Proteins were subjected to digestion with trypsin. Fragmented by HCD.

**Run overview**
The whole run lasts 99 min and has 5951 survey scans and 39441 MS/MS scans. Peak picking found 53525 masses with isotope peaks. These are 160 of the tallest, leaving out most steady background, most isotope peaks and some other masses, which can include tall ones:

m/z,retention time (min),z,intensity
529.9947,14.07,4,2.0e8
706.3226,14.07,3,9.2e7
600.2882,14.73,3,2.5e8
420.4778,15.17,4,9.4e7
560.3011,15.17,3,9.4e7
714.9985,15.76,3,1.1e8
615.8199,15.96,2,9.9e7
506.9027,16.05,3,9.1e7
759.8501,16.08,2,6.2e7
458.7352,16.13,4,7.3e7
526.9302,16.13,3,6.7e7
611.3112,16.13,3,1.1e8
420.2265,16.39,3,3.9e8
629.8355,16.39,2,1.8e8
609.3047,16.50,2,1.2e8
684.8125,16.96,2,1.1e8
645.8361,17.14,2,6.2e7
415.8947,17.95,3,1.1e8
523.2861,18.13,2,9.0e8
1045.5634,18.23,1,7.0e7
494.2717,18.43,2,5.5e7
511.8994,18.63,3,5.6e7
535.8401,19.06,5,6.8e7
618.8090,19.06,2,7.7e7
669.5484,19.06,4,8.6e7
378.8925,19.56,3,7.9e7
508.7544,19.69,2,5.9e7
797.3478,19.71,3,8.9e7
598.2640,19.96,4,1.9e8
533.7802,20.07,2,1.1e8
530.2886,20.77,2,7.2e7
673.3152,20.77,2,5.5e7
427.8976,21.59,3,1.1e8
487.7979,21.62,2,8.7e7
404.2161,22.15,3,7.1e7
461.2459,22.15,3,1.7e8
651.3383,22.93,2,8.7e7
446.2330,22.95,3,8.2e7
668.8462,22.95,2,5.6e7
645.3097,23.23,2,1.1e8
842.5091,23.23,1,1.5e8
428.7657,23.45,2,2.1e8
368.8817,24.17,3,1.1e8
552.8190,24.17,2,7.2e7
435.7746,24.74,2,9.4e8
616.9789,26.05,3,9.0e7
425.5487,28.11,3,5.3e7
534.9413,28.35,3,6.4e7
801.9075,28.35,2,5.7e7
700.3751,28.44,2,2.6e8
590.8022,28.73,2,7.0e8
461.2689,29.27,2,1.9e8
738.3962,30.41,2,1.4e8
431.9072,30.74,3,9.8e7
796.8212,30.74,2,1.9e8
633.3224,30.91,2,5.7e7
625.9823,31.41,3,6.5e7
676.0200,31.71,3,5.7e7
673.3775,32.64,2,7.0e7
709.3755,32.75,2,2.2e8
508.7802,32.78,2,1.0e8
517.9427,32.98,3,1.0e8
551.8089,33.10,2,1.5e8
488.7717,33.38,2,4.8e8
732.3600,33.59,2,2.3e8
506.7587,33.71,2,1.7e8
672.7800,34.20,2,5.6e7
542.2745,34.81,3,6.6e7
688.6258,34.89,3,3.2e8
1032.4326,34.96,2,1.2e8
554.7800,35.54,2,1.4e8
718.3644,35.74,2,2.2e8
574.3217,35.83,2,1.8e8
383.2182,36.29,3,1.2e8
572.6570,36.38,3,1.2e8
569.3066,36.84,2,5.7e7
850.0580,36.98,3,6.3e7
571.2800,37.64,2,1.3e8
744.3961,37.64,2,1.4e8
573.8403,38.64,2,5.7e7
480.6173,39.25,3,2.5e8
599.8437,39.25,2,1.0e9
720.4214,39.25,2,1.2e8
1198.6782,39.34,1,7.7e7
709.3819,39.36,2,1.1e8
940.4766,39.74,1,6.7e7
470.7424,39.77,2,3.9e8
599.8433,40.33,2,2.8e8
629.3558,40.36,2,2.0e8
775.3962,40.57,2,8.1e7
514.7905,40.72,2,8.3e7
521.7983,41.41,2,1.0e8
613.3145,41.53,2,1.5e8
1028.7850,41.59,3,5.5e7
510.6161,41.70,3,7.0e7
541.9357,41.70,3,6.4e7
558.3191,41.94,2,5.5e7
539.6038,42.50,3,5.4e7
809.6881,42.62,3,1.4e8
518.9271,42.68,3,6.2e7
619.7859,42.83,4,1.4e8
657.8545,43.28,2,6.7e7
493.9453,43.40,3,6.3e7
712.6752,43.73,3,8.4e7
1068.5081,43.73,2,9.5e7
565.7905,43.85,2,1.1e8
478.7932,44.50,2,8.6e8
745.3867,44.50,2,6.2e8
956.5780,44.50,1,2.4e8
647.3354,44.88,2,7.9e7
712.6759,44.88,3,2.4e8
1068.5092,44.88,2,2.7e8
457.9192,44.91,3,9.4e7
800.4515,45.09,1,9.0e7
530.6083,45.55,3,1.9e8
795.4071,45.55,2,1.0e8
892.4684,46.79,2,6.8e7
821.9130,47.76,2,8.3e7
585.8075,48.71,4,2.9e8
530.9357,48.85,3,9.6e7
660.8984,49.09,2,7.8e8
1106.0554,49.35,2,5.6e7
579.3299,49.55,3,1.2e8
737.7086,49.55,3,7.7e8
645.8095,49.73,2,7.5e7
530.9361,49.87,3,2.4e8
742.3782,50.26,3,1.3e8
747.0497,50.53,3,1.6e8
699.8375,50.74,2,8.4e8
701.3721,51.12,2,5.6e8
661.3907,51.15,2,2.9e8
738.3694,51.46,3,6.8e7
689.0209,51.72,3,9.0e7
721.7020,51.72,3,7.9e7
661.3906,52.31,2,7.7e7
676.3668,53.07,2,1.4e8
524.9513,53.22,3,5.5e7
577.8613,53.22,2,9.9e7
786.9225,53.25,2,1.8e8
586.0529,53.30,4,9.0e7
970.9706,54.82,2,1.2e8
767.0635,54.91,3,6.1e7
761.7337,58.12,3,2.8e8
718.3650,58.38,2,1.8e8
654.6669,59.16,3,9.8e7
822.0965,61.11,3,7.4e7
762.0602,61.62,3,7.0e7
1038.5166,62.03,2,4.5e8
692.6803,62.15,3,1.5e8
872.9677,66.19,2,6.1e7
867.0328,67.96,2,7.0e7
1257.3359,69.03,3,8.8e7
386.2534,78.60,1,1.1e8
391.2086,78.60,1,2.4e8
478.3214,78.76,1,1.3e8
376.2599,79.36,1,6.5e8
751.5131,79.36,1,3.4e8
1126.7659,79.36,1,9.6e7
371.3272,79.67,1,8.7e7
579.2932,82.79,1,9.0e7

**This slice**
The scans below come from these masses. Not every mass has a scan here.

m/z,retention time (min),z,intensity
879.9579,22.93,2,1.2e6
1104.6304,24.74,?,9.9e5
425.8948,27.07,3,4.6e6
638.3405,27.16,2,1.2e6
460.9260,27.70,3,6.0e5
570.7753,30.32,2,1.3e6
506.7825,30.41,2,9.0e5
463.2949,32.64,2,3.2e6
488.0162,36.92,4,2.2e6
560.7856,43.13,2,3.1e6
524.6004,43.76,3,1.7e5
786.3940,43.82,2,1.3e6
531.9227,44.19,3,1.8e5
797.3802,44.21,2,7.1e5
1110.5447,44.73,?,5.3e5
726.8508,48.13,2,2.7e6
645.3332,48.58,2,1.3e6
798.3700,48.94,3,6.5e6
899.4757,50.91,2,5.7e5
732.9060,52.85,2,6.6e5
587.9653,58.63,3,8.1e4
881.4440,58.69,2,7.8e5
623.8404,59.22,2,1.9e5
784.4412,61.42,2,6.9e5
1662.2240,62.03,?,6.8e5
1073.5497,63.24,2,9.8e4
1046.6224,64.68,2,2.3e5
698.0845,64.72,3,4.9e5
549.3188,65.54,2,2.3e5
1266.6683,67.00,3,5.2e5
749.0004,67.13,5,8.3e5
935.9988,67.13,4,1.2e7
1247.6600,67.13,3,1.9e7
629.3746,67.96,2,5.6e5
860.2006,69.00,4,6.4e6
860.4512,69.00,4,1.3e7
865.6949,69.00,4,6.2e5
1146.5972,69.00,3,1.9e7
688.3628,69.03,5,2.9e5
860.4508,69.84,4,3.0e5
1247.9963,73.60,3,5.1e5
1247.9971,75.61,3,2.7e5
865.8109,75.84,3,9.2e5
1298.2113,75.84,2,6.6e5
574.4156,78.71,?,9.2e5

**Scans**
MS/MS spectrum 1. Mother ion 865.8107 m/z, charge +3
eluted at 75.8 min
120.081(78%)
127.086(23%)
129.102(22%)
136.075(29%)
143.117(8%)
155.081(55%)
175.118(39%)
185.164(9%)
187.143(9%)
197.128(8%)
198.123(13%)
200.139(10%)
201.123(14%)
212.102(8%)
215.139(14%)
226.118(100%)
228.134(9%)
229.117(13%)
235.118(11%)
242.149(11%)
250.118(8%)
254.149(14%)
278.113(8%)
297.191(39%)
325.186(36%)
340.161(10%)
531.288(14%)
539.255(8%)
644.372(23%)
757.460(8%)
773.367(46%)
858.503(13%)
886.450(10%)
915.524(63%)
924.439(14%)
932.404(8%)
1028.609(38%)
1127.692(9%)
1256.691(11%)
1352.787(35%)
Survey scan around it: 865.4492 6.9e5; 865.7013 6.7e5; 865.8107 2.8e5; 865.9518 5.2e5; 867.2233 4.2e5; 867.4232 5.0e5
Interpreted peaks:
mz,ion
175.118,y1
531.288,y4
644.372,y5
757.460,y6
858.503,y7
915.524,y8
1028.609,y9
1352.787,y13
932.404,b9
226.118,int(PGA)
228.134,int(GAV)
254.149,int(VPG)
325.186,int(VPGA)
Suggested sequence: STLGSQGWDVIVPGAVLGTLLQVER
Match confidence: fairly confident

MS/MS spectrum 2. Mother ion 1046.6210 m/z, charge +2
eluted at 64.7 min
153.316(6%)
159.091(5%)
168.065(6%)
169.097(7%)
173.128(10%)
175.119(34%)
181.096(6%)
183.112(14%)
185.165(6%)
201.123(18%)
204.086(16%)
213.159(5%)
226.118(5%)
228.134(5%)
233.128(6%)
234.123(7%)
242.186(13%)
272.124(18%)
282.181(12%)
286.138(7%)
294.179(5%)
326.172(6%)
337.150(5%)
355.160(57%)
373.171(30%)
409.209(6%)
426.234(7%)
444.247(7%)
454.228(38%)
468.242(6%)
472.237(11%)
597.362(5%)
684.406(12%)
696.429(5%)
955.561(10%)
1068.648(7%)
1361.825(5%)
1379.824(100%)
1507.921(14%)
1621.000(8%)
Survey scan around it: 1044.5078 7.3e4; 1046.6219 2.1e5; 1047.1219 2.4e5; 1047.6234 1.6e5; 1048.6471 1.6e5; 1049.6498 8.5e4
Interpreted peaks:
mz,ion
175.119,y1
684.406,y6
955.561,y9
1068.648,y10
1379.824,y13
1507.921,y14
1621.000,y15
272.124,b3
373.171,b4
472.237,b5
1361.825,y13-H2O
355.160,b4-H2O
454.228,b5-H2O
444.247,a5
169.097,int(PA)
173.128,int(VT-CO)
183.112,int(VT-H2O)
185.165,int(VL-CO)
201.123,int(VT)
213.159,int(VL)
242.186,int(LK)
282.181,int(PAI)
597.362,int(PTLLTA)
Suggested sequence: GDVTVLKPTLLTAVPAIIDR
Match confidence: fairly confident

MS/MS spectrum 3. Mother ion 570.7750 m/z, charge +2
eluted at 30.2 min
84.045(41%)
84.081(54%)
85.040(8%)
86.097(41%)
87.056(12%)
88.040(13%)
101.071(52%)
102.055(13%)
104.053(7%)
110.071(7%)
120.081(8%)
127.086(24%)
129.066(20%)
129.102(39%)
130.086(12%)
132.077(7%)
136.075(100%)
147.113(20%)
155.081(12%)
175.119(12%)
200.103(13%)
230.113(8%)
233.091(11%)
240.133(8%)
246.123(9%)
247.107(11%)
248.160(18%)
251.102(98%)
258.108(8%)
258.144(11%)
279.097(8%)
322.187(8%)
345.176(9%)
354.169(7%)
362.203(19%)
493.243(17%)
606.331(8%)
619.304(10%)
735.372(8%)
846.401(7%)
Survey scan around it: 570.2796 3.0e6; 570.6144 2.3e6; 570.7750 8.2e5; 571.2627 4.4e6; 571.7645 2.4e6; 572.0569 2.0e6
Interpreted peaks:
mz,ion
175.119,y1
322.187,y2
735.372,y6
101.071,a1
84.045,imm E-H2O
86.097,imm L/I
87.056,imm N
102.055,imm E
120.081,imm F
136.075,imm Y
Suggested sequence: QYNLNGEFR
Match confidence: tentative

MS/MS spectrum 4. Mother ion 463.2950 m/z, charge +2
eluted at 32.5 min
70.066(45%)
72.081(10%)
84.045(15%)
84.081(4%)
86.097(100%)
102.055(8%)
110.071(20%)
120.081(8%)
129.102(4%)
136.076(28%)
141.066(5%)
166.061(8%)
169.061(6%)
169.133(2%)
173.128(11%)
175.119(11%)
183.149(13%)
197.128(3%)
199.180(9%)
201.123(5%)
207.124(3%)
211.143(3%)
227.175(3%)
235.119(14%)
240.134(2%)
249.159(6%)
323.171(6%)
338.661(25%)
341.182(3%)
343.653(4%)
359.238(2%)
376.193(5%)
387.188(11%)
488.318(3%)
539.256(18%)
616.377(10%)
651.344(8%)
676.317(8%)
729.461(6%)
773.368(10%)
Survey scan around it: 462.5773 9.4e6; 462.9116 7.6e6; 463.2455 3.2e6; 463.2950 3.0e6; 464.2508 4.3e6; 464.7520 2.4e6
Interpreted peaks:
mz,ion
175.119,y1
488.318,y4
616.377,y5
729.461,y6
197.128,b2
169.133,a2
173.128,int(SI-CO)
183.149,int(PI-CO)
199.180,int(II-CO)
201.123,int(SI)
211.143,int(PI)
227.175,int(II)
70.066,imm P
72.081,imm V
84.045,imm Q-NH3
86.097,imm L/I
Suggested sequence: VPIQSIIR
Match confidence: fairly confident
Probably co-isolated: EGSLLLPHYNSR (3+), giving y3 376.193, b4 387.188, y4 539.256, y5 676.317, y6 773.368

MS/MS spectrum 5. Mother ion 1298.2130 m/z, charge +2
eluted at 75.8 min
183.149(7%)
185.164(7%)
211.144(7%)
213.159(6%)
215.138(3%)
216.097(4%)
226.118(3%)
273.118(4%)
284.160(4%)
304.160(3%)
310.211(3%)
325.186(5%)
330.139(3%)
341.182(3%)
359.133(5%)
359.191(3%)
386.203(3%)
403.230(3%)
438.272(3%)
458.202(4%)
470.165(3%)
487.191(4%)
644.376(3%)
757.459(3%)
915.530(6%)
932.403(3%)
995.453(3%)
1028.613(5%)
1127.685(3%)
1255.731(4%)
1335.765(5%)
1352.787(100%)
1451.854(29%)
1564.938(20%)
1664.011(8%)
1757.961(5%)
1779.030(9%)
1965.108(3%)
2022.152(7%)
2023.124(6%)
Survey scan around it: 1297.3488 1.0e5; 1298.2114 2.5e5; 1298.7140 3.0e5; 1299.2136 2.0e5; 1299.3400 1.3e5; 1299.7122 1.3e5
The same neutral mass as scan 1, in a different charge state and at about the same time. Shared peaks include that scan's b9, y5, y6, y8, y9 and y13.
Interpreted peaks:
mz,ion
304.160,y2
403.230,y3
644.376,y5
757.459,y6
915.530,y8
1028.613,y9
1127.685,y10
1255.731,y12
1352.787,y13
1451.854,y14
1564.938,y15
1664.011,y16
1779.030,y17
1965.108,y18
2022.152,y19
359.191,b4
932.403,b9
386.203,y3-NH3
1335.765,y13-NH3
284.160,b3-H2O
341.182,b4-H2O
185.164,int(VI-CO)
213.159,int(VI)
215.138,int(TL)
216.097,int(SQ)
226.118,int(PGA)
273.118,int(GSQ)
310.211,int(IVP)
325.186,int(VPGA)
330.139,int(GSQG)
359.133,int(GWD)
438.272,int(PGAVL)
458.202,int(GWDV)
487.191,int(QGWD)
Suggested sequence: STLGSQGWDVIVPGAVLGTLLQVER
Match confidence: confident

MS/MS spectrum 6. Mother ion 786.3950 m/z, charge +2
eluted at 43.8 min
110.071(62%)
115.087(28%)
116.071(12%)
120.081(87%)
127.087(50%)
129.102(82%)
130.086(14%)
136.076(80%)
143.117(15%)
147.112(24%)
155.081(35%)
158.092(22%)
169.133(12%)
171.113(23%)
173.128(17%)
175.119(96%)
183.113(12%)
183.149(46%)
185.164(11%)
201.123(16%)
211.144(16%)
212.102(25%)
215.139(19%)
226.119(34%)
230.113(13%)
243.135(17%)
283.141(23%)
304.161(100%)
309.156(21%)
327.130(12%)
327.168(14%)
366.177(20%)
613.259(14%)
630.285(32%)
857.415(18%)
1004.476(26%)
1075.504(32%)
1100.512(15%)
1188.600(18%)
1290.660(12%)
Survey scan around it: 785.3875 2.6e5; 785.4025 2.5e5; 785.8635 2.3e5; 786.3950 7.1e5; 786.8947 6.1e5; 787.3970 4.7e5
Interpreted peaks:
mz,ion
175.119,y1
304.161,y2
630.285,y5
857.415,y7
1004.476,y8
1075.504,y9
1188.600,y10
155.081,b2
283.141,b3
158.092,y1-NH3
613.259,y5-NH3
366.177,b4-H2O
127.087,a2
183.149,int(LP-CO)
211.144,int(LP)
212.102,int(PN)
215.139,int(TL)
226.119,int(PQ)
230.113,int(QT)
309.156,int(PQT-H2O)
327.130,int(PND)
327.168,int(PQT)
120.081,imm F
Suggested sequence: GPQTLAFNLPNDER
Match confidence: confident

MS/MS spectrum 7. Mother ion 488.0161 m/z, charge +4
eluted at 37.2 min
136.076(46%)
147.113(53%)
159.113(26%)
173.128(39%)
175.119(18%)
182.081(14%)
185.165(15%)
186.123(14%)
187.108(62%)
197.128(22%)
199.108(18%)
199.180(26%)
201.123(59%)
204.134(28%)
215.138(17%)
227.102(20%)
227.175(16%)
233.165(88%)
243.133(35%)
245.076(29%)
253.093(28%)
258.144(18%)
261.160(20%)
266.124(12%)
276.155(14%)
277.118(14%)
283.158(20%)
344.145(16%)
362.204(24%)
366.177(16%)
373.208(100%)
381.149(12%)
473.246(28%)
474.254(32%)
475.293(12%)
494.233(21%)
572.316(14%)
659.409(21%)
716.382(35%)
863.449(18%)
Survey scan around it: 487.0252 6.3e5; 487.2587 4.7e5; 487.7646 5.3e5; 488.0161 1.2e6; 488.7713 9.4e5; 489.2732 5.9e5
Interpreted peaks:
mz,ion
147.113,y1
362.204,y4
659.409,y7
366.177,b3
494.233,b4
201.123,a2
Suggested sequence: LDHQVQFGQHVALLGSAK via the M+1 peak
Match confidence: leaning

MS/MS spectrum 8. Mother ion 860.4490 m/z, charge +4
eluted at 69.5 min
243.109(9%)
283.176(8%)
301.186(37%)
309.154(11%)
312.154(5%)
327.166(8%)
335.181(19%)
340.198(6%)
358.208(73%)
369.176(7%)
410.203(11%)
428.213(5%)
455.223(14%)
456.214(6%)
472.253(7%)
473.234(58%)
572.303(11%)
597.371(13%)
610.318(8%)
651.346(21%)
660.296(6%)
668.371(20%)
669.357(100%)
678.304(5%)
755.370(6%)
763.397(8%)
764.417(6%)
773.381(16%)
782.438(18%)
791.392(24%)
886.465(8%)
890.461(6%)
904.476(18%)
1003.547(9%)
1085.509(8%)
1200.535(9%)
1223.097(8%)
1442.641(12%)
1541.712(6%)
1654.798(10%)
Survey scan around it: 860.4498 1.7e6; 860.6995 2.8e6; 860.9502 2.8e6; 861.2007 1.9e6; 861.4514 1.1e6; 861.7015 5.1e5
Interpreted peaks:
mz,ion
301.186,y3
358.208,y4
473.234,y5
572.303,y6
669.357,y7
335.181,y7++
782.438,y8
791.392,b8
904.476,b9
1003.547,b10
1223.097,b22++
283.176,y3-H2O
340.198,y4-H2O
610.318,b7-H2O
773.381,b8-H2O
886.465,b9-H2O
763.397,a8
243.109,int(NQ)
312.154,int(PVN[Deamidated])
327.166,int(PAGT)
369.176,int(PVN[Deamidated]G)
428.213,int(PAGTT)
Suggested sequence: LPAGTTSYLVNQDDEEDLRLVDLVIPVN[Deamidated]GPGK
Match confidence: fairly confident

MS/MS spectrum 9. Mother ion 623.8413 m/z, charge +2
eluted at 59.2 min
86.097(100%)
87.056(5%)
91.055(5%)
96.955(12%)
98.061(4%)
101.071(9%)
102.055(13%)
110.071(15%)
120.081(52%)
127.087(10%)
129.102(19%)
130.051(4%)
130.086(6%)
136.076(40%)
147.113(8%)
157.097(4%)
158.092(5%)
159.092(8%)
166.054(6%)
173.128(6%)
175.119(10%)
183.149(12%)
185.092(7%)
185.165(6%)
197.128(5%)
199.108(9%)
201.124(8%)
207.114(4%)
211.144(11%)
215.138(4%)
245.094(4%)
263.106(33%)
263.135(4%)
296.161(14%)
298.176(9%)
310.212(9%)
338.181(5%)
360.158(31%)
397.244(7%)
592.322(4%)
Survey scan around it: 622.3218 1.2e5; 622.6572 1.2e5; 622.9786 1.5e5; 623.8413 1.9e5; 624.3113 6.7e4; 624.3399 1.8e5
Interpreted peaks:
mz,ion
166.054,y1
263.106,y2
360.158,y3
185.092,b2
298.176,b3
397.244,b4
102.055,y1-CH4SO
199.108,y2-CH4SO
245.094,y2-H2O
296.161,y3-CH4SO
157.097,a2
183.149,int(PI-CO)
197.128,int(IT-H2O)
211.144,int(PI)
215.138,int(IT)
310.212,int(PIV)
86.097,imm L/I
136.076,imm Y
Suggested sequence: SPIVITYLPPM[Oxidation]
Match confidence: confident

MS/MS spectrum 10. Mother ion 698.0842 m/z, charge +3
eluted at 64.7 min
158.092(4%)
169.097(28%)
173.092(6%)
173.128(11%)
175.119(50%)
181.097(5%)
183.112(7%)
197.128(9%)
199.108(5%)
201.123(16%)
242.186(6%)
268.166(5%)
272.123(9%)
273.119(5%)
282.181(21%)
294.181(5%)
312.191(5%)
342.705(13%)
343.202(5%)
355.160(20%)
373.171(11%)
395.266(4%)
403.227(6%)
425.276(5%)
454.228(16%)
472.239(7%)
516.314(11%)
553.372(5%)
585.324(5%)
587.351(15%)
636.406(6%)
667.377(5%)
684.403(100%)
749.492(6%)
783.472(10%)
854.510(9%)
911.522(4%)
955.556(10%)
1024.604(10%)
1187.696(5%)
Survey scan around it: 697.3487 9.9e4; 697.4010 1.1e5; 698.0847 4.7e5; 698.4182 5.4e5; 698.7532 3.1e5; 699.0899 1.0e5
Same neutral mass as scan 2, at another charge and at about the same time. The peaks in common include scan 2's b3, b4, b5, y1, y6 and y9.
Interpreted peaks:
mz,ion
175.119,y1
403.227,y3
516.314,y4
587.351,y5
294.181,y5++
684.403,y6
342.705,y6++
783.472,y7
854.510,y8
955.556,y9
272.123,b3
373.171,b4
472.239,b5
585.324,b6
911.522,b9
1024.604,b10
158.092,y1-NH3
273.119,y2-NH3
667.377,y6-NH3
355.160,b4-H2O
454.228,b5-H2O
169.097,int(PA)
173.092,int(TA)
173.128,int(VT-CO)
181.097,int(PT-H2O)
183.112,int(VT-H2O)
197.128,int(VP)
199.108,int(PT)
201.123,int(VT)
242.186,int(LK)
268.166,int(AVP)
282.181,int(PAI)
312.191,int(PTL)
395.266,int(PAII)
425.276,int(PTLL)
Suggested sequence: GDVTVLKPTLLTAVPAIIDR
Match confidence: confident

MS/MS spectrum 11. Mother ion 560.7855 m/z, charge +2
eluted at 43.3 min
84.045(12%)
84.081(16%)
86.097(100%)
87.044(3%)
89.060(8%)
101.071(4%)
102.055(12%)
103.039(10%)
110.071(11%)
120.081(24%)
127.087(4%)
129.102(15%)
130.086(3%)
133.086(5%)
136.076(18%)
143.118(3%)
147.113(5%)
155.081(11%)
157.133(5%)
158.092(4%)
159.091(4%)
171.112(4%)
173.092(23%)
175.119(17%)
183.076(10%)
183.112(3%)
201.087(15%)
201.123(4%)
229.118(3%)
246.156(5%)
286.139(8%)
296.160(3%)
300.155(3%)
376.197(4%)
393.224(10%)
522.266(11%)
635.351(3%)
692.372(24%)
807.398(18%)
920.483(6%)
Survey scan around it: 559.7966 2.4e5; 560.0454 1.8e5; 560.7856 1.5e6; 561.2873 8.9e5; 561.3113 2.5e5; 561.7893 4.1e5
Interpreted peaks:
mz,ion
175.119,y1
246.156,y2
393.224,y3
522.266,y4
635.351,y5
692.372,y6
807.398,y7
920.483,y8
201.087,b2
158.092,y1-NH3
376.197,y3-NH3
183.076,b2-H2O
296.160,b3-H2O
102.055,a1
173.092,a2
143.118,int(GL-CO)
171.112,int(GL)
201.123,int(LD-CO)
229.118,int(LD)
286.139,int(LDG)
300.155,int(ALD)
84.045,imm E-H2O
86.097,imm L/I
120.081,imm F
Suggested sequence: EALDGLEFAR
Match confidence: leaning
Could also be: EALDGIEFAR, doubtful
Leucine and isoleucine cannot be told apart here.

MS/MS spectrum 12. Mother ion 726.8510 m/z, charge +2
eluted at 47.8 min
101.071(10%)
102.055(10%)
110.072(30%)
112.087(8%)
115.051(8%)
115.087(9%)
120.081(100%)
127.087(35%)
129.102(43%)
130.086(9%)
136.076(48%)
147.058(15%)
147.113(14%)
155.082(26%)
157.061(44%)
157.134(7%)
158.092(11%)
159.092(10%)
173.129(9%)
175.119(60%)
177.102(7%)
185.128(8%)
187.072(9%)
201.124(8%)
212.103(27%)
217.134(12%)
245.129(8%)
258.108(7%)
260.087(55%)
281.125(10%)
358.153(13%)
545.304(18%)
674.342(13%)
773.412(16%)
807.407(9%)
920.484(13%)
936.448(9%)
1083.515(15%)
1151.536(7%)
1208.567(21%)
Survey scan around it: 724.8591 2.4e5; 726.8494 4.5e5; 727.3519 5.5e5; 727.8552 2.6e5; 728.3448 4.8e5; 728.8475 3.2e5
Interpreted peaks:
mz,ion
175.119,y1
545.304,y5
674.342,y6
773.412,y7
920.484,y8
1151.536,y10
1208.567,y11
245.129,b2
158.092,y1-NH3
217.134,a2
212.103,int(PGG)
258.108,int(GEA)
102.055,imm E
112.087,imm R-NH3
120.081,imm F
Suggested sequence: FPGGC[Propionamide]FVEGEALR
Match confidence: leaning

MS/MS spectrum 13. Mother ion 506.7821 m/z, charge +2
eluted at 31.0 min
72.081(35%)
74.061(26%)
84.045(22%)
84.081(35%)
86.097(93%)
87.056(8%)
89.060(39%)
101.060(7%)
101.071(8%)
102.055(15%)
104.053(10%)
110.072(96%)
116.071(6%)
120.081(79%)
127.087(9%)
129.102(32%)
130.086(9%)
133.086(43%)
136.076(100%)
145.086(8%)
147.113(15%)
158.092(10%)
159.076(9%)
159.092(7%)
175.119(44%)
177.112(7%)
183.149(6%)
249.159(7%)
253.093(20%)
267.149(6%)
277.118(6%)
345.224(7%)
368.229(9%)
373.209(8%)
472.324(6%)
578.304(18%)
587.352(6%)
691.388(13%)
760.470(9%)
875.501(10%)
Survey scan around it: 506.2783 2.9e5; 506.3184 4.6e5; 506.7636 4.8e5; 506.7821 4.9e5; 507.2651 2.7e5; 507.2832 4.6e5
Interpreted peaks:
mz,ion
175.119,y1
760.470,y6
875.501,y7
253.093,b2
158.092,y1-NH3
368.229,y3-NH3
72.081,imm V
86.097,imm L/I
110.072,imm H
136.076,imm Y
Suggested sequence: HDVLYPIR
Match confidence: fairly confident

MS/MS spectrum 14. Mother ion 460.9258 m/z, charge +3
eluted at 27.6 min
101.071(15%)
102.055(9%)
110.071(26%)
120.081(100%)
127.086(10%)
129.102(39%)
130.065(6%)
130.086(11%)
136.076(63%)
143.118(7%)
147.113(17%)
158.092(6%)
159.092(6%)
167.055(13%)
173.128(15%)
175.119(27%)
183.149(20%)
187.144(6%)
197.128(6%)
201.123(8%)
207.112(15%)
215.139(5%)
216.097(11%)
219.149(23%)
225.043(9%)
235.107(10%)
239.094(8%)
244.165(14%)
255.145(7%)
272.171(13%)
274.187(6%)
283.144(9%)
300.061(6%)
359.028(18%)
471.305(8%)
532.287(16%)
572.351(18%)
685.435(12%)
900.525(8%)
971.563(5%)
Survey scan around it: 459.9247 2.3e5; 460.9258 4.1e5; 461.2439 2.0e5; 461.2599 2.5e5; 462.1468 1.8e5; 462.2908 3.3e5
Interpreted peaks:
mz,ion
175.119,y1
272.171,y2
471.305,y4
572.351,y5
685.435,y6
900.525,y8
971.563,y9
158.092,y1-NH3
255.145,y2-NH3
219.149,a2
187.144,int(LT-CO)
197.128,int(LT-H2O)
207.112,int(YA-CO)
215.139,int(LT)
216.097,int(SQ)
235.107,int(YA)
101.071,imm Q
120.081,imm F
136.076,imm Y
Suggested sequence: VFYASQLTAKPR
Match confidence: tentative
Could also be: VFYASQITAKPR, tentative
Leucine and isoleucine cannot be told apart here.

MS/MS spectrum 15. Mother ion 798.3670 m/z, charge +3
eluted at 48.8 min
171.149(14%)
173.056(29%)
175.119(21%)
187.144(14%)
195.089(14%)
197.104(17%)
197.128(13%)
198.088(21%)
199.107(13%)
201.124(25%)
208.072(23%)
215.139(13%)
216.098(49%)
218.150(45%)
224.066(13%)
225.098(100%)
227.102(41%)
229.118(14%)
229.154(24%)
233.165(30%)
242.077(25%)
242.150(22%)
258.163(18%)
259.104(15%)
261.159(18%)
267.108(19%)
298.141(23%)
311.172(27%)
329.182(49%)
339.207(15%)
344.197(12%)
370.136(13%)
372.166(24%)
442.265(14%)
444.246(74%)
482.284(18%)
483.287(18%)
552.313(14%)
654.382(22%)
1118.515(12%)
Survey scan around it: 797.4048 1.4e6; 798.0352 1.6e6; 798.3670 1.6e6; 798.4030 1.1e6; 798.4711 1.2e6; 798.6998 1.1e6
Interpreted peaks: none made
Suggested sequence: no reliable match

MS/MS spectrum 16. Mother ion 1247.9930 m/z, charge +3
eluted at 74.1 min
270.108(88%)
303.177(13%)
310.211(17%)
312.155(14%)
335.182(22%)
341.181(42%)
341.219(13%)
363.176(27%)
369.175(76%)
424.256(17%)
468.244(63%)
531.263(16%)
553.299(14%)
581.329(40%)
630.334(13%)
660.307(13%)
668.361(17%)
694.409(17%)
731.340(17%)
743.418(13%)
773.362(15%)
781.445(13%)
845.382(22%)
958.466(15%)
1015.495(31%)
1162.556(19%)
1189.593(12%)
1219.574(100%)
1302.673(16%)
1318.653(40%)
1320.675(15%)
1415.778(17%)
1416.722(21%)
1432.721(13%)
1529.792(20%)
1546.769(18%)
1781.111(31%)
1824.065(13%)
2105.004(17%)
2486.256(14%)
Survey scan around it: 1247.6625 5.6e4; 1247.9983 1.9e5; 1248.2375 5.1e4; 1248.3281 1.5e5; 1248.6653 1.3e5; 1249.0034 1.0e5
Interpreted peaks:
mz,ion
303.177,y2
531.263,y4
660.307,y5
731.340,y6
845.382,y7
958.466,y8
1015.495,y9
1162.556,y10
1219.574,y11
1318.653,y12
1546.769,y14
2486.256,y24
668.361,b7
781.445,b8
270.108,int(PGD)
363.176,int(PAGH)
369.175,int(PGDV)
468.244,int(PGDVV)
581.329,int(PGDVVI)
Suggested sequence: LSPGDVVIIPAGHPVAISASSNLN[Deamidated]LVGFGINAENNQR
Match confidence: tentative
Could also be: LSPGDVVIIPAGHPVAISASSN[Deamidated]LNLVGFGINAENNQR, doubtful
The peaks do not settle the modification site.

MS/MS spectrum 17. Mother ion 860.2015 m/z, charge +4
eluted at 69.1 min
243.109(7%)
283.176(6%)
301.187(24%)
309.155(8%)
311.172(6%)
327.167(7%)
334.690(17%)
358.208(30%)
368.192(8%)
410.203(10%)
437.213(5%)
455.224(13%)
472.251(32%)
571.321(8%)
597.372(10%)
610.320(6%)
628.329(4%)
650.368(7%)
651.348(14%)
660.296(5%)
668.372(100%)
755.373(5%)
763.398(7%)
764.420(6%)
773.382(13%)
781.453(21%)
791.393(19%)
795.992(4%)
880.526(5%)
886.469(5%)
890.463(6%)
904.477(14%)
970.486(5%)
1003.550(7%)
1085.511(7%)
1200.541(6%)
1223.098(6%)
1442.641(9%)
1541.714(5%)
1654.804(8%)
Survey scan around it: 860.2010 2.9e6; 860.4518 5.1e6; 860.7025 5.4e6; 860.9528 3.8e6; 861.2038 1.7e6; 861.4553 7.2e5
Against scan 8, this peptide measures about 0.99 Da lighter. Recurring here: scan 8's b8, b9, b10, b22++, y3 and y4. Moved by the same mass, divided by the ion's charge: scan 8's y5 to 472.251, y6 to 571.321, y7 to 668.372, y7++ to 334.690, y8 to 781.453.
Interpreted peaks:
mz,ion
301.187,y3
358.208,y4
472.251,y5
571.321,y6
668.372,y7
334.690,y7++
781.453,y8
880.526,y9
628.329,b7
791.393,b8
904.477,b9
1003.550,b10
1223.098,b22++
283.176,y3-H2O
455.224,y5-NH3
651.348,y7-NH3
610.320,b7-H2O
773.382,b8-H2O
886.469,b9-H2O
763.398,a8
243.109,int(NQ)
311.172,int(PVN)
327.167,int(PAGT)
368.192,int(PVNG)
Suggested sequence: LPAGTTSYLVNQDDEEDLRLVDLVIPVNGPGK
Match confidence: fairly confident

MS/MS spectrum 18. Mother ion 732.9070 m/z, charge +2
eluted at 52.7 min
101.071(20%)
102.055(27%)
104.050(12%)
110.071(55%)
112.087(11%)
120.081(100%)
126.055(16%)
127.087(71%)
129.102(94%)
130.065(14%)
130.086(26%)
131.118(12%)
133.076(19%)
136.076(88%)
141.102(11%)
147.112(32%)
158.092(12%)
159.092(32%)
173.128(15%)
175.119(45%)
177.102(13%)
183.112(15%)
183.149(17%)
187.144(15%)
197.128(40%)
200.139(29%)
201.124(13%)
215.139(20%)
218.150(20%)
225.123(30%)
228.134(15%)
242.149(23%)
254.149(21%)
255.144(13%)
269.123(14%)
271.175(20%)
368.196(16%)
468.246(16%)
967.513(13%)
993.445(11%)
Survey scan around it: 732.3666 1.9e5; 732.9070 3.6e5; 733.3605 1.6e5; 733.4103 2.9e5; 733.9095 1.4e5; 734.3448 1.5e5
Interpreted peaks:
mz,ion
147.112,y1
218.150,y2
468.246,y4
967.513,y9
271.175,b2
129.102,y1-H2O
130.086,y1-NH3
200.139,y2-H2O
201.124,y2-NH3
254.149,b2-NH3
368.196,b3-NH3
102.055,imm E
136.076,imm Y
Suggested sequence: [Carbamyl]-VKNITGLVESYAK
Match confidence: doubtful
Could also be: VK[Carbamyl]NITGLVESYAK, doubtful
The peaks do not settle the modification site.

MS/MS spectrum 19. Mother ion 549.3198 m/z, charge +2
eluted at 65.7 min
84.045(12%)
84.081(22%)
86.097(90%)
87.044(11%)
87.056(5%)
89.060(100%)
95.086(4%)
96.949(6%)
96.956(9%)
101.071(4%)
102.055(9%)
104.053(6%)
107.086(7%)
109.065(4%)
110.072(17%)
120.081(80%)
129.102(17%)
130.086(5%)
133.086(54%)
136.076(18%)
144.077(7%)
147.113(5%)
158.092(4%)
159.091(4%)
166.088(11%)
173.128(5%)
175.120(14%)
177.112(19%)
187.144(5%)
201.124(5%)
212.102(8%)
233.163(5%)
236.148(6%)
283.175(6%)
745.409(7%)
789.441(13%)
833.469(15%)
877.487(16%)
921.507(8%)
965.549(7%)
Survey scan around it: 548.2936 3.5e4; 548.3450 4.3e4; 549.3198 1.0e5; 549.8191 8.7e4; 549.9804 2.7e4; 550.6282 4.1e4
Interpreted peaks: none made
Suggested sequence: no peptide assigned

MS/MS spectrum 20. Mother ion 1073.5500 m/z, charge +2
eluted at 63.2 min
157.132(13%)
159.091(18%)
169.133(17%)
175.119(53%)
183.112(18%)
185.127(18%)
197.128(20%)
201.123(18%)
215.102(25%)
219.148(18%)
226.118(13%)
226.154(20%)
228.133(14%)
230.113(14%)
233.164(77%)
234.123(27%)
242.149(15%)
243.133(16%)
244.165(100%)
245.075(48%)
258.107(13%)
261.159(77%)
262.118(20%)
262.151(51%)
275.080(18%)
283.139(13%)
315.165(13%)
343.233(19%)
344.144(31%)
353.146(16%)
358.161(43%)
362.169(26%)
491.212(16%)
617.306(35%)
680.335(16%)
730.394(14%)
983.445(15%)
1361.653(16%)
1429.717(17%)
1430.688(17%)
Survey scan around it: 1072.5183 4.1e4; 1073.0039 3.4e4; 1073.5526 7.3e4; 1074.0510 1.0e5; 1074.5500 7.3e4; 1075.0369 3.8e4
Interpreted peaks:
mz,ion
244.165,y2
343.233,y3
617.306,y5
730.394,y6
1429.717,y13
261.159,b2
226.154,y2-H2O
233.164,a2
242.149,int(LGA)
315.165,int(NSL)
344.144,int(VDE)
358.161,int(DEL)
362.169,int(FVD)
491.212,int(FVDE)
Suggested sequence: IFVDELGAQENSLINC[Carbamidomethyl]VPK
Match confidence: fairly confident

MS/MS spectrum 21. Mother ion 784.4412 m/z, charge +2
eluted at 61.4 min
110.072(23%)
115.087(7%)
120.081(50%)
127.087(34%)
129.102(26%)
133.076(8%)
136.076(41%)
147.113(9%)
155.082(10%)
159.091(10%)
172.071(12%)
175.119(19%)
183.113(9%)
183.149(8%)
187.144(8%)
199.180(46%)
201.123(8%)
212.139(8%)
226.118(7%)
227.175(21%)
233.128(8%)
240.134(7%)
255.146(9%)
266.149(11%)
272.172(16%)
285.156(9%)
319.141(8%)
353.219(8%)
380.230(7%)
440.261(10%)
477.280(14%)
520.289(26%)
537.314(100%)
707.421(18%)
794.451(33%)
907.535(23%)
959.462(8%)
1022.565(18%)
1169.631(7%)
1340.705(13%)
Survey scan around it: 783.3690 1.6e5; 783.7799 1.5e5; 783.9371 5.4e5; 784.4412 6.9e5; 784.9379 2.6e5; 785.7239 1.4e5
Interpreted peaks: none made
Suggested sequence: not identified
Some peaks fit a peptide that may have been co-isolated: LLGNFDLSGIPPAPR (2+), giving y1 175.119, b2 227.175, y2 272.172, y4 440.261, y5 537.314, y7 707.421, y8 794.451, y9 907.535, y10 1022.565, y11 1169.631, y13 1340.705

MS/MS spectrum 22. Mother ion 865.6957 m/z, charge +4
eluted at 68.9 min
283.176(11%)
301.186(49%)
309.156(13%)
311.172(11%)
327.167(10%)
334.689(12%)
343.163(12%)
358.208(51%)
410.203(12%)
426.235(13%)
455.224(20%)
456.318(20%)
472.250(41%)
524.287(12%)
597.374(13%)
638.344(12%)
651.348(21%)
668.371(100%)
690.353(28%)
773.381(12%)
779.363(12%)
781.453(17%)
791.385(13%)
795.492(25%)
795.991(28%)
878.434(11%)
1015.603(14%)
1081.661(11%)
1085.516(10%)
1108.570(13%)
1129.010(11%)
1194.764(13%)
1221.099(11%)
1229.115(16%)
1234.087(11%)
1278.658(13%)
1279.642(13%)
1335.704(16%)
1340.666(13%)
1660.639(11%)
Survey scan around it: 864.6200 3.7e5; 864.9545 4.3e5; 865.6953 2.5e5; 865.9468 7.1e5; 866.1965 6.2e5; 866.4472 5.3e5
Interpreted peaks:
mz,ion
301.186,y3
358.208,y4
472.250,y5
668.371,y7
334.689,y7++
781.453,y8
795.492,y15++
1229.115,y22++
1278.658,y23++
791.385,b8
1234.087,b22++
283.176,y3-H2O
455.224,y5-NH3
651.348,y7-NH3
773.381,b8-H2O
311.172,int(PVN)
327.167,int(PAGT)
795.991,y15++ iso1
Suggested sequence: LPAGTTSYLVNQDDEEDLRLVDLVIPVNGPGK with a sodium ion in place of a proton (+21.982 Da) (unlocalised)
Match confidence: tentative

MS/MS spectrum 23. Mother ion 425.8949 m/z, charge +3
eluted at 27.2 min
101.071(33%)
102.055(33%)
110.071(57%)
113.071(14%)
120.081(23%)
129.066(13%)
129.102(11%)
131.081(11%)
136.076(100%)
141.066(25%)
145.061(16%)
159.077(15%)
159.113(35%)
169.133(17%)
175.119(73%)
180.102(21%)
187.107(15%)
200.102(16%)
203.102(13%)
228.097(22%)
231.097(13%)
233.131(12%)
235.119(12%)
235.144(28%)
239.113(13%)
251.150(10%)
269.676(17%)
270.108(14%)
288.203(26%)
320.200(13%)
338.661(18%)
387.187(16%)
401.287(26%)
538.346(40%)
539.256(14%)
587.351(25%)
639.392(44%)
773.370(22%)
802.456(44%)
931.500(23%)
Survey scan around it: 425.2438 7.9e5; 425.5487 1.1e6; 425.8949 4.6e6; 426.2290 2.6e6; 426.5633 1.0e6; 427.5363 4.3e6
Interpreted peaks:
mz,ion
175.119,y1
288.203,y2
401.287,y3
538.346,y4
269.676,y4++
639.392,y5
320.200,y5++
802.456,y6
931.500,y7
187.107,b2
159.113,a2
131.081,int(GT-CO)
141.066,int(GT-H2O)
145.061,int(SG)
159.077,int(GT)
203.102,int(TE-CO)
231.097,int(TE)
239.113,int(TH)
251.150,int(HI)
102.055,imm E
110.071,imm H
136.076,imm Y
Suggested sequence: VSGTEYTHILR
Match confidence: confident

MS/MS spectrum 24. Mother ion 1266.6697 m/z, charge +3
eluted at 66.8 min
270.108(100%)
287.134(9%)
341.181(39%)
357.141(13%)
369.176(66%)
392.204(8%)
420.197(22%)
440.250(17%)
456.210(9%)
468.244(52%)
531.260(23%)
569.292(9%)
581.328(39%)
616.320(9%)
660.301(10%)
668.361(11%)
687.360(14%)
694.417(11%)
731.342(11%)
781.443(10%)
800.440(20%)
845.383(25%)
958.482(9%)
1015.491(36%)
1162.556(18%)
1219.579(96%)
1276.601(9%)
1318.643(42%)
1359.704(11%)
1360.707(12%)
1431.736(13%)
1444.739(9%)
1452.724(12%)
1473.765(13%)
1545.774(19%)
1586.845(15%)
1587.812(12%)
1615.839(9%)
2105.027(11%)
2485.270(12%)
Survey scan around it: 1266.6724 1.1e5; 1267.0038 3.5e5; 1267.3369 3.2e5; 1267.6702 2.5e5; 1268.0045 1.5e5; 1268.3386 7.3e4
Interpreted peaks:
mz,ion
531.260,y4
660.301,y5
731.342,y6
845.383,y7
1015.491,y9
1162.556,y10
1219.579,y11
1318.643,y12
1431.736,y13
1545.774,y14
2105.027,y20
2485.270,y24
1452.724,y28++
569.292,b6
668.361,b7
781.443,b8
270.108,int(PGD)
357.141,int(SPGD)
369.176,int(PGDV)
420.197,int(PAGH[Carbamidomethyl])
468.244,int(PGDVV)
581.328,int(PGDVVI)
616.320,int(PAGH[Carbamidomethyl]PV)
Suggested sequence: LSPGDVVIIPAGH[Carbamidomethyl]PVAISASSNLNLVGFGINAENNQR
Match confidence: doubtful

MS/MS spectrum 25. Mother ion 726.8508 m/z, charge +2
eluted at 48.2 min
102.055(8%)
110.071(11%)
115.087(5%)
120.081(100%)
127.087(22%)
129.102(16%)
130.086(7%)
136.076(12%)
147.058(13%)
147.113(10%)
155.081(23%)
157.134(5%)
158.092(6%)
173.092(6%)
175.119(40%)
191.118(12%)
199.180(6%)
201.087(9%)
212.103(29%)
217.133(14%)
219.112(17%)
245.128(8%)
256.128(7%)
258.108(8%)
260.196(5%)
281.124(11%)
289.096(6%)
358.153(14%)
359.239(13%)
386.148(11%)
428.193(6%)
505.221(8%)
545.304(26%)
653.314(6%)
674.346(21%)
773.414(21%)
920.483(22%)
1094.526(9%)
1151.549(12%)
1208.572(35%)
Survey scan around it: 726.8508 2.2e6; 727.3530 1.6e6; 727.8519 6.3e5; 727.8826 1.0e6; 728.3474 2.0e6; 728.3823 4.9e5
Interpreted peaks:
mz,ion
175.119,y1
359.239,y3
545.304,y5
674.346,y6
773.414,y7
920.483,y8
1094.526,y9
1151.549,y10
1208.572,y11
653.314,y12++
245.128,b2
158.092,y1-NH3
217.133,a2
127.087,int(PG-CO)
155.081,int(PG)
173.092,int(EA-CO)
201.087,int(EA)
212.103,int(PGG)
258.108,int(GEA)
289.096,int(GGC[Propionamide])
386.148,int(PGGC[Propionamide])
102.055,imm E
120.081,imm F
Suggested sequence: FPGGC[Propionamide]FVEGEALR
Match confidence: fairly confident

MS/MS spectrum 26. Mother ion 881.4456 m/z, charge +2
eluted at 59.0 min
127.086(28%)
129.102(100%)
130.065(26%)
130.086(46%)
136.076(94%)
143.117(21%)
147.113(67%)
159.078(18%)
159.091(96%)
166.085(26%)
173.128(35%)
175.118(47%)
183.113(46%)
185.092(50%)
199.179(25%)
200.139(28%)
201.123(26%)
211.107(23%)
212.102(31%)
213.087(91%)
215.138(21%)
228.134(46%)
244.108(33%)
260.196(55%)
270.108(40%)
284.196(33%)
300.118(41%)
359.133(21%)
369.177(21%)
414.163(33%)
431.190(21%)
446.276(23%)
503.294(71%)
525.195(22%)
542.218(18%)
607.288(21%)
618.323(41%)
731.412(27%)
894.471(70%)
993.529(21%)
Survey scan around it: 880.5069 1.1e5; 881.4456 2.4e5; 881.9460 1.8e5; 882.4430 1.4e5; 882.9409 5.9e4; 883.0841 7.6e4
Interpreted peaks:
mz,ion
147.113,y1
260.196,y2
446.276,y3
503.294,y4
618.323,y5
731.412,y6
894.471,y7
993.529,y8
228.134,b2
129.102,y1-H2O
130.086,y1-NH3
211.107,b2-NH3
200.139,a2
185.092,int(PD-CO)
212.102,int(NP)
213.087,int(PD)
244.108,int(GW)
300.118,int(PDS)
359.133,int(DGW)
414.163,int(NPDS)
542.218,int(PDSNQ)
136.076,imm Y
159.091,imm W
Suggested sequence: INPDSNQVYLDGWLK
Match confidence: confident

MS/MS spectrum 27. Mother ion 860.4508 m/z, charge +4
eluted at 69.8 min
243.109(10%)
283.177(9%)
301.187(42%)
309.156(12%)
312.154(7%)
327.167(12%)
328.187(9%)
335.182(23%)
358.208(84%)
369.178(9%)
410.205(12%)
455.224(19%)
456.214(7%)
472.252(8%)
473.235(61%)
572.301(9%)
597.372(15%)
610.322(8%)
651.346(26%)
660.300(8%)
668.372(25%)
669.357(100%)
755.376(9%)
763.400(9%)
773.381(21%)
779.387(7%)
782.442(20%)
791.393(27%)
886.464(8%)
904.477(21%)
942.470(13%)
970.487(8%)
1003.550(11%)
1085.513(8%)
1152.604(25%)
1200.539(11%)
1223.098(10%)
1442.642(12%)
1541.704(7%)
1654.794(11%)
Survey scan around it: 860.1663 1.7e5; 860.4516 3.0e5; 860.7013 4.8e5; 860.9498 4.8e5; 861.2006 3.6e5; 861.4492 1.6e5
Same precursor as scan 8 and at about the same time. The peaks in common include that scan's b22++, y3, y4, y5, y6, y7, y7++ and y8.
Interpreted peaks:
mz,ion
301.187,y3
358.208,y4
473.235,y5
572.301,y6
669.357,y7
335.182,y7++
782.442,y8
791.393,b8
904.477,b9
1003.550,b10
1223.098,b22++
283.177,y3-H2O
610.322,b7-H2O
773.381,b8-H2O
886.464,b9-H2O
763.400,a8
243.109,int(NQ)
312.154,int(PVN[Deamidated])
327.167,int(PAGT)
328.187,int(LVD)
369.178,int(PVN[Deamidated]G)
Suggested sequence: LPAGTTSYLVNQDDEEDLRLVDLVIPVN[Deamidated]GPGK
Match confidence: fairly confident

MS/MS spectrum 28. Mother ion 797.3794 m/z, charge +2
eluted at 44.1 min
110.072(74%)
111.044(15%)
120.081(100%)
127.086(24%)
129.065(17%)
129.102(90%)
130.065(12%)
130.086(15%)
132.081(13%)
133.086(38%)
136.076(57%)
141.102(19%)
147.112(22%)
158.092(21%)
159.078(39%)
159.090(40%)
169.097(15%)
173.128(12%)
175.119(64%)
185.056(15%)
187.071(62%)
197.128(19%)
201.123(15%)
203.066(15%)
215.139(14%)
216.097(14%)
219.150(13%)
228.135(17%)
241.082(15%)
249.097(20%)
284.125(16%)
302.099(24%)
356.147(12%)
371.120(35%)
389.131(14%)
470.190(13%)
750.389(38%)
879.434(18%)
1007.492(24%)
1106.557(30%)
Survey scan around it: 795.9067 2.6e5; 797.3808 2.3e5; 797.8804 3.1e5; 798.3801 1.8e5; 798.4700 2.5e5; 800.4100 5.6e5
Interpreted peaks:
mz,ion
175.119,y1
750.389,y7
879.434,y8
1007.492,y9
1106.557,y10
187.071,b2
302.099,b3
389.131,b4
158.092,y1-NH3
371.120,b4-H2O
470.190,b5-H2O
159.078,a2
129.065,int(GA)
185.056,int(DS-H2O)
203.066,int(DS)
228.135,int(VQ)
120.081,imm F
Suggested sequence: DADSVVQEGAQFATR
Match confidence: confident

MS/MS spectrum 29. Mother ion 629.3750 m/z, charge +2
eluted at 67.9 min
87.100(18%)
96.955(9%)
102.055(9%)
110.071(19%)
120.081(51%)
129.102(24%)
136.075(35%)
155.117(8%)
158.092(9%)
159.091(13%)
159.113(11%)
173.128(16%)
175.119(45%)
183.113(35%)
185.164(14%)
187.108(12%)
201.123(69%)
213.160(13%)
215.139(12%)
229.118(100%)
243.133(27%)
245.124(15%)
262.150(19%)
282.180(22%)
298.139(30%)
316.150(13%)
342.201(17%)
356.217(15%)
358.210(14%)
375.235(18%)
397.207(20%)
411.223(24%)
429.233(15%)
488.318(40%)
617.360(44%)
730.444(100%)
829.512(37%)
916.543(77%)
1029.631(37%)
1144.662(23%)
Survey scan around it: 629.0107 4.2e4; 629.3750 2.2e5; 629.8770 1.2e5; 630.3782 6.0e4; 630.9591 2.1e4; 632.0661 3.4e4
Interpreted peaks:
mz,ion
175.119,y1
262.150,y2
375.235,y3
488.318,y4
617.360,y5
730.444,y6
829.512,y7
916.543,y8
1029.631,y9
1144.662,y10
229.118,b2
342.201,b3
429.233,b4
158.092,y1-NH3
245.124,y2-NH3
358.210,y3-NH3
411.223,b4-H2O
201.123,a2
159.113,int(SV-CO)
185.164,int(VI-CO)
187.108,int(SV)
213.160,int(VI)
215.139,int(IE-CO)
243.133,int(IE)
298.139,int(DLS-H2O)
316.150,int(DLS)
356.217,int(IEI)
102.055,imm E
Suggested sequence: IDLSVIEILSR
Match confidence: fairly confident
Could also be: IDISVIEILSR, doubtful
Leucine and isoleucine cannot be told apart here.

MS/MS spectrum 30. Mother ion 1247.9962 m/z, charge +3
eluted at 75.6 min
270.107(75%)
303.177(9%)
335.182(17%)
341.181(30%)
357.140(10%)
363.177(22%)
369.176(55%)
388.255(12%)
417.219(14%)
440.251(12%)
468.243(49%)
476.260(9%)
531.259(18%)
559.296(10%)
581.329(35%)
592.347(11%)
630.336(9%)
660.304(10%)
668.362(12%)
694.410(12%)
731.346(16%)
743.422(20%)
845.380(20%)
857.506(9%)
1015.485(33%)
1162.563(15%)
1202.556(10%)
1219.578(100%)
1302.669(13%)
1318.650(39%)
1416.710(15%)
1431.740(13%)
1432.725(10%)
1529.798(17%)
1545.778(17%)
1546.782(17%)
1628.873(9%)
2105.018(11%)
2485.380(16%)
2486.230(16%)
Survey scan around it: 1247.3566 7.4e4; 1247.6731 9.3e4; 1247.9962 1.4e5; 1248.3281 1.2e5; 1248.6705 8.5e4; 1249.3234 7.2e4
Interpreted peaks:
mz,ion
303.177,y2
417.219,y3
531.259,y4
660.304,y5
731.346,y6
845.380,y7
1015.485,y9
1162.563,y10
1219.578,y11
1318.650,y12
1431.740,y13
1545.778,y14
2105.018,y20
668.362,b7
1202.556,y11-NH3
1302.669,y25-H2O++
270.107,int(PGD)
357.140,int(SPGD)
363.177,int(PAGH)
369.176,int(PGDV)
468.243,int(PGDVV)
559.296,int(PAGHPV)
581.329,int(PGDVVI)
1546.782,y14 iso1
Suggested sequence: LSPGDVVIIPAGHPVAISASSNLNLVGFGINAENNQR via the M+1 peak
Match confidence: fairly confident

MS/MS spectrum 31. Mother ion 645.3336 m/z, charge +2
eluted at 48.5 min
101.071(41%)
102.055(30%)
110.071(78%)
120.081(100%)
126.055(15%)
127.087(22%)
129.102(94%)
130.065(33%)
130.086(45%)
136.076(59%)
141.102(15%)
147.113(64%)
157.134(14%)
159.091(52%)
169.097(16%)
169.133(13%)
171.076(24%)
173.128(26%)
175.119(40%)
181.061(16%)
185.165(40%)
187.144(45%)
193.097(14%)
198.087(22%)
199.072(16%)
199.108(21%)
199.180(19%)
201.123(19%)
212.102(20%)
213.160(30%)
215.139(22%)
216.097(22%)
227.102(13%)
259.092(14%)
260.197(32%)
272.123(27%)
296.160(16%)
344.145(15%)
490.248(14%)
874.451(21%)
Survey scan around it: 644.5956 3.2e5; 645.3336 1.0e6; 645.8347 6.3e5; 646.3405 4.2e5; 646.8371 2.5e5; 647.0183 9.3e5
Interpreted peaks:
mz,ion
147.113,y1
260.197,y2
490.248,y4
874.451,y8
216.097,b2
129.102,y1-H2O
130.086,y1-NH3
198.087,b2-H2O
199.072,b2-NH3
101.071,a1
272.123,int(VGD)
344.145,int(LDD)
Suggested sequence: QSTVGDVLDDLK
Match confidence: fairly confident

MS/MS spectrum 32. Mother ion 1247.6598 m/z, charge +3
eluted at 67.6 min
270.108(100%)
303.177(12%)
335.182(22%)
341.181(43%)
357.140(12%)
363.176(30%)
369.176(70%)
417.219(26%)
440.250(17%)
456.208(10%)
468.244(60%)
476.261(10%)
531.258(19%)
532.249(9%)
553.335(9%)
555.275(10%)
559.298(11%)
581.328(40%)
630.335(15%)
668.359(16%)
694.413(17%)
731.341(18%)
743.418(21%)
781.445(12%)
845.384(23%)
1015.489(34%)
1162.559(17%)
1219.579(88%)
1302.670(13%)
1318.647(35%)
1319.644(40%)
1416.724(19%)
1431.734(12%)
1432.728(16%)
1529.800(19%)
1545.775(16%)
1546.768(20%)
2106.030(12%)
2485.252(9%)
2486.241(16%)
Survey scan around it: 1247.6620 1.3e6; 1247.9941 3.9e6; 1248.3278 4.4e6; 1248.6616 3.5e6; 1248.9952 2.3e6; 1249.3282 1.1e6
Interpreted peaks:
mz,ion
303.177,y2
417.219,y3
531.258,y4
731.341,y6
845.384,y7
1015.489,y9
1162.559,y10
1219.579,y11
1318.647,y12
1431.734,y13
1545.775,y14
668.359,b7
781.445,b8
1302.670,y25-H2O++
270.108,int(PGD)
357.140,int(SPGD)
363.176,int(PAGH)
369.176,int(PGDV)
468.244,int(PGDVV)
559.298,int(PAGHPV)
581.328,int(PGDVVI)
1319.644,y12 iso1
1432.728,y13 iso1
1546.768,y14 iso1
Suggested sequence: LSPGDVVIIPAGHPVAISASSNLNLVGFGINAENNQR
Match confidence: fairly confident

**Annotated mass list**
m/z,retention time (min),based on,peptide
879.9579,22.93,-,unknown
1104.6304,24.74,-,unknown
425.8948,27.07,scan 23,VSGTEYTHILR
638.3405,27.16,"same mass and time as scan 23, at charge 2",VSGTEYTHILR
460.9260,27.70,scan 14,VFYASQLTAKPR (I or L uncertain)
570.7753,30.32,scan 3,QYNLNGEFR (only a guess)
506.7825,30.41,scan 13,HDVLYPIR
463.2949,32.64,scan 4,VPIQSIIR
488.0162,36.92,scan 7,LDHQVQFGQHVALLGSAK via the M+1 peak (uncertain)
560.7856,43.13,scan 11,EALDGLEFAR (I or L uncertain)
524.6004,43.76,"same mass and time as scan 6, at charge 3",GPQTLAFNLPNDER
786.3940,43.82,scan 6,GPQTLAFNLPNDER
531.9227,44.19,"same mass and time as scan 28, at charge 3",DADSVVQEGAQFATR
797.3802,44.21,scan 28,DADSVVQEGAQFATR
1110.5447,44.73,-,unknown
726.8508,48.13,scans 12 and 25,FPGGC[Propionamide]FVEGEALR
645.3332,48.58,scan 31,QSTVGDVLDDLK
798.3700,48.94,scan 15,unknown
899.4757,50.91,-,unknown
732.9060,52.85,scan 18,[Carbamyl]-VKNITGLVESYAK (only a guess)
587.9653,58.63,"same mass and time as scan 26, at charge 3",INPDSNQVYLDGWLK
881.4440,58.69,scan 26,INPDSNQVYLDGWLK
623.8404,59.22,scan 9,SPIVITYLPPM[Oxidation]
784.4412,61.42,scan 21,unknown
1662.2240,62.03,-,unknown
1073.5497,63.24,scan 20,IFVDELGAQENSLINC[Carbamidomethyl]VPK
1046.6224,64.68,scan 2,GDVTVLKPTLLTAVPAIIDR
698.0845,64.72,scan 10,GDVTVLKPTLLTAVPAIIDR
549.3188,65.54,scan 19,unknown
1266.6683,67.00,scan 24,LSPGDVVIIPAGH[Carbamidomethyl]PVAISASSNLNLVGFGINAENNQR (only a guess)
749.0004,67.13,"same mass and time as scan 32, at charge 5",LSPGDVVIIPAGHPVAISASSNLNLVGFGINAENNQR
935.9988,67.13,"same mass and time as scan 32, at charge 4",LSPGDVVIIPAGHPVAISASSNLNLVGFGINAENNQR
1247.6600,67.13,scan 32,LSPGDVVIIPAGHPVAISASSNLNLVGFGINAENNQR
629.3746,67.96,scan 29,IDLSVIEILSR
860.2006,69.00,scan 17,LPAGTTSYLVNQDDEEDLRLVDLVIPVNGPGK
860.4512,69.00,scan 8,LPAGTTSYLVNQDDEEDLRLVDLVIPVN[Deamidated]GPGK
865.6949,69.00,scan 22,LPAGTTSYLVNQDDEEDLRLVDLVIPVNGPGK with a sodium ion in place of a proton (+21.982 Da) (unlocalised) (only a guess)
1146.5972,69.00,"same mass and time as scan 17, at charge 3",LPAGTTSYLVNQDDEEDLRLVDLVIPVNGPGK
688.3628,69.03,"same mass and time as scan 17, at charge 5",LPAGTTSYLVNQDDEEDLRLVDLVIPVNGPGK
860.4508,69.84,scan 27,LPAGTTSYLVNQDDEEDLRLVDLVIPVN[Deamidated]GPGK
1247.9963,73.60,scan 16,LSPGDVVIIPAGHPVAISASSNLN[Deamidated]LVGFGINAENNQR (uncertain)
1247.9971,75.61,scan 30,LSPGDVVIIPAGHPVAISASSNLNLVGFGINAENNQR via the M+1 peak
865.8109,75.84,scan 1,STLGSQGWDVIVPGAVLGTLLQVER
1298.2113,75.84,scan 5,STLGSQGWDVIVPGAVLGTLLQVER
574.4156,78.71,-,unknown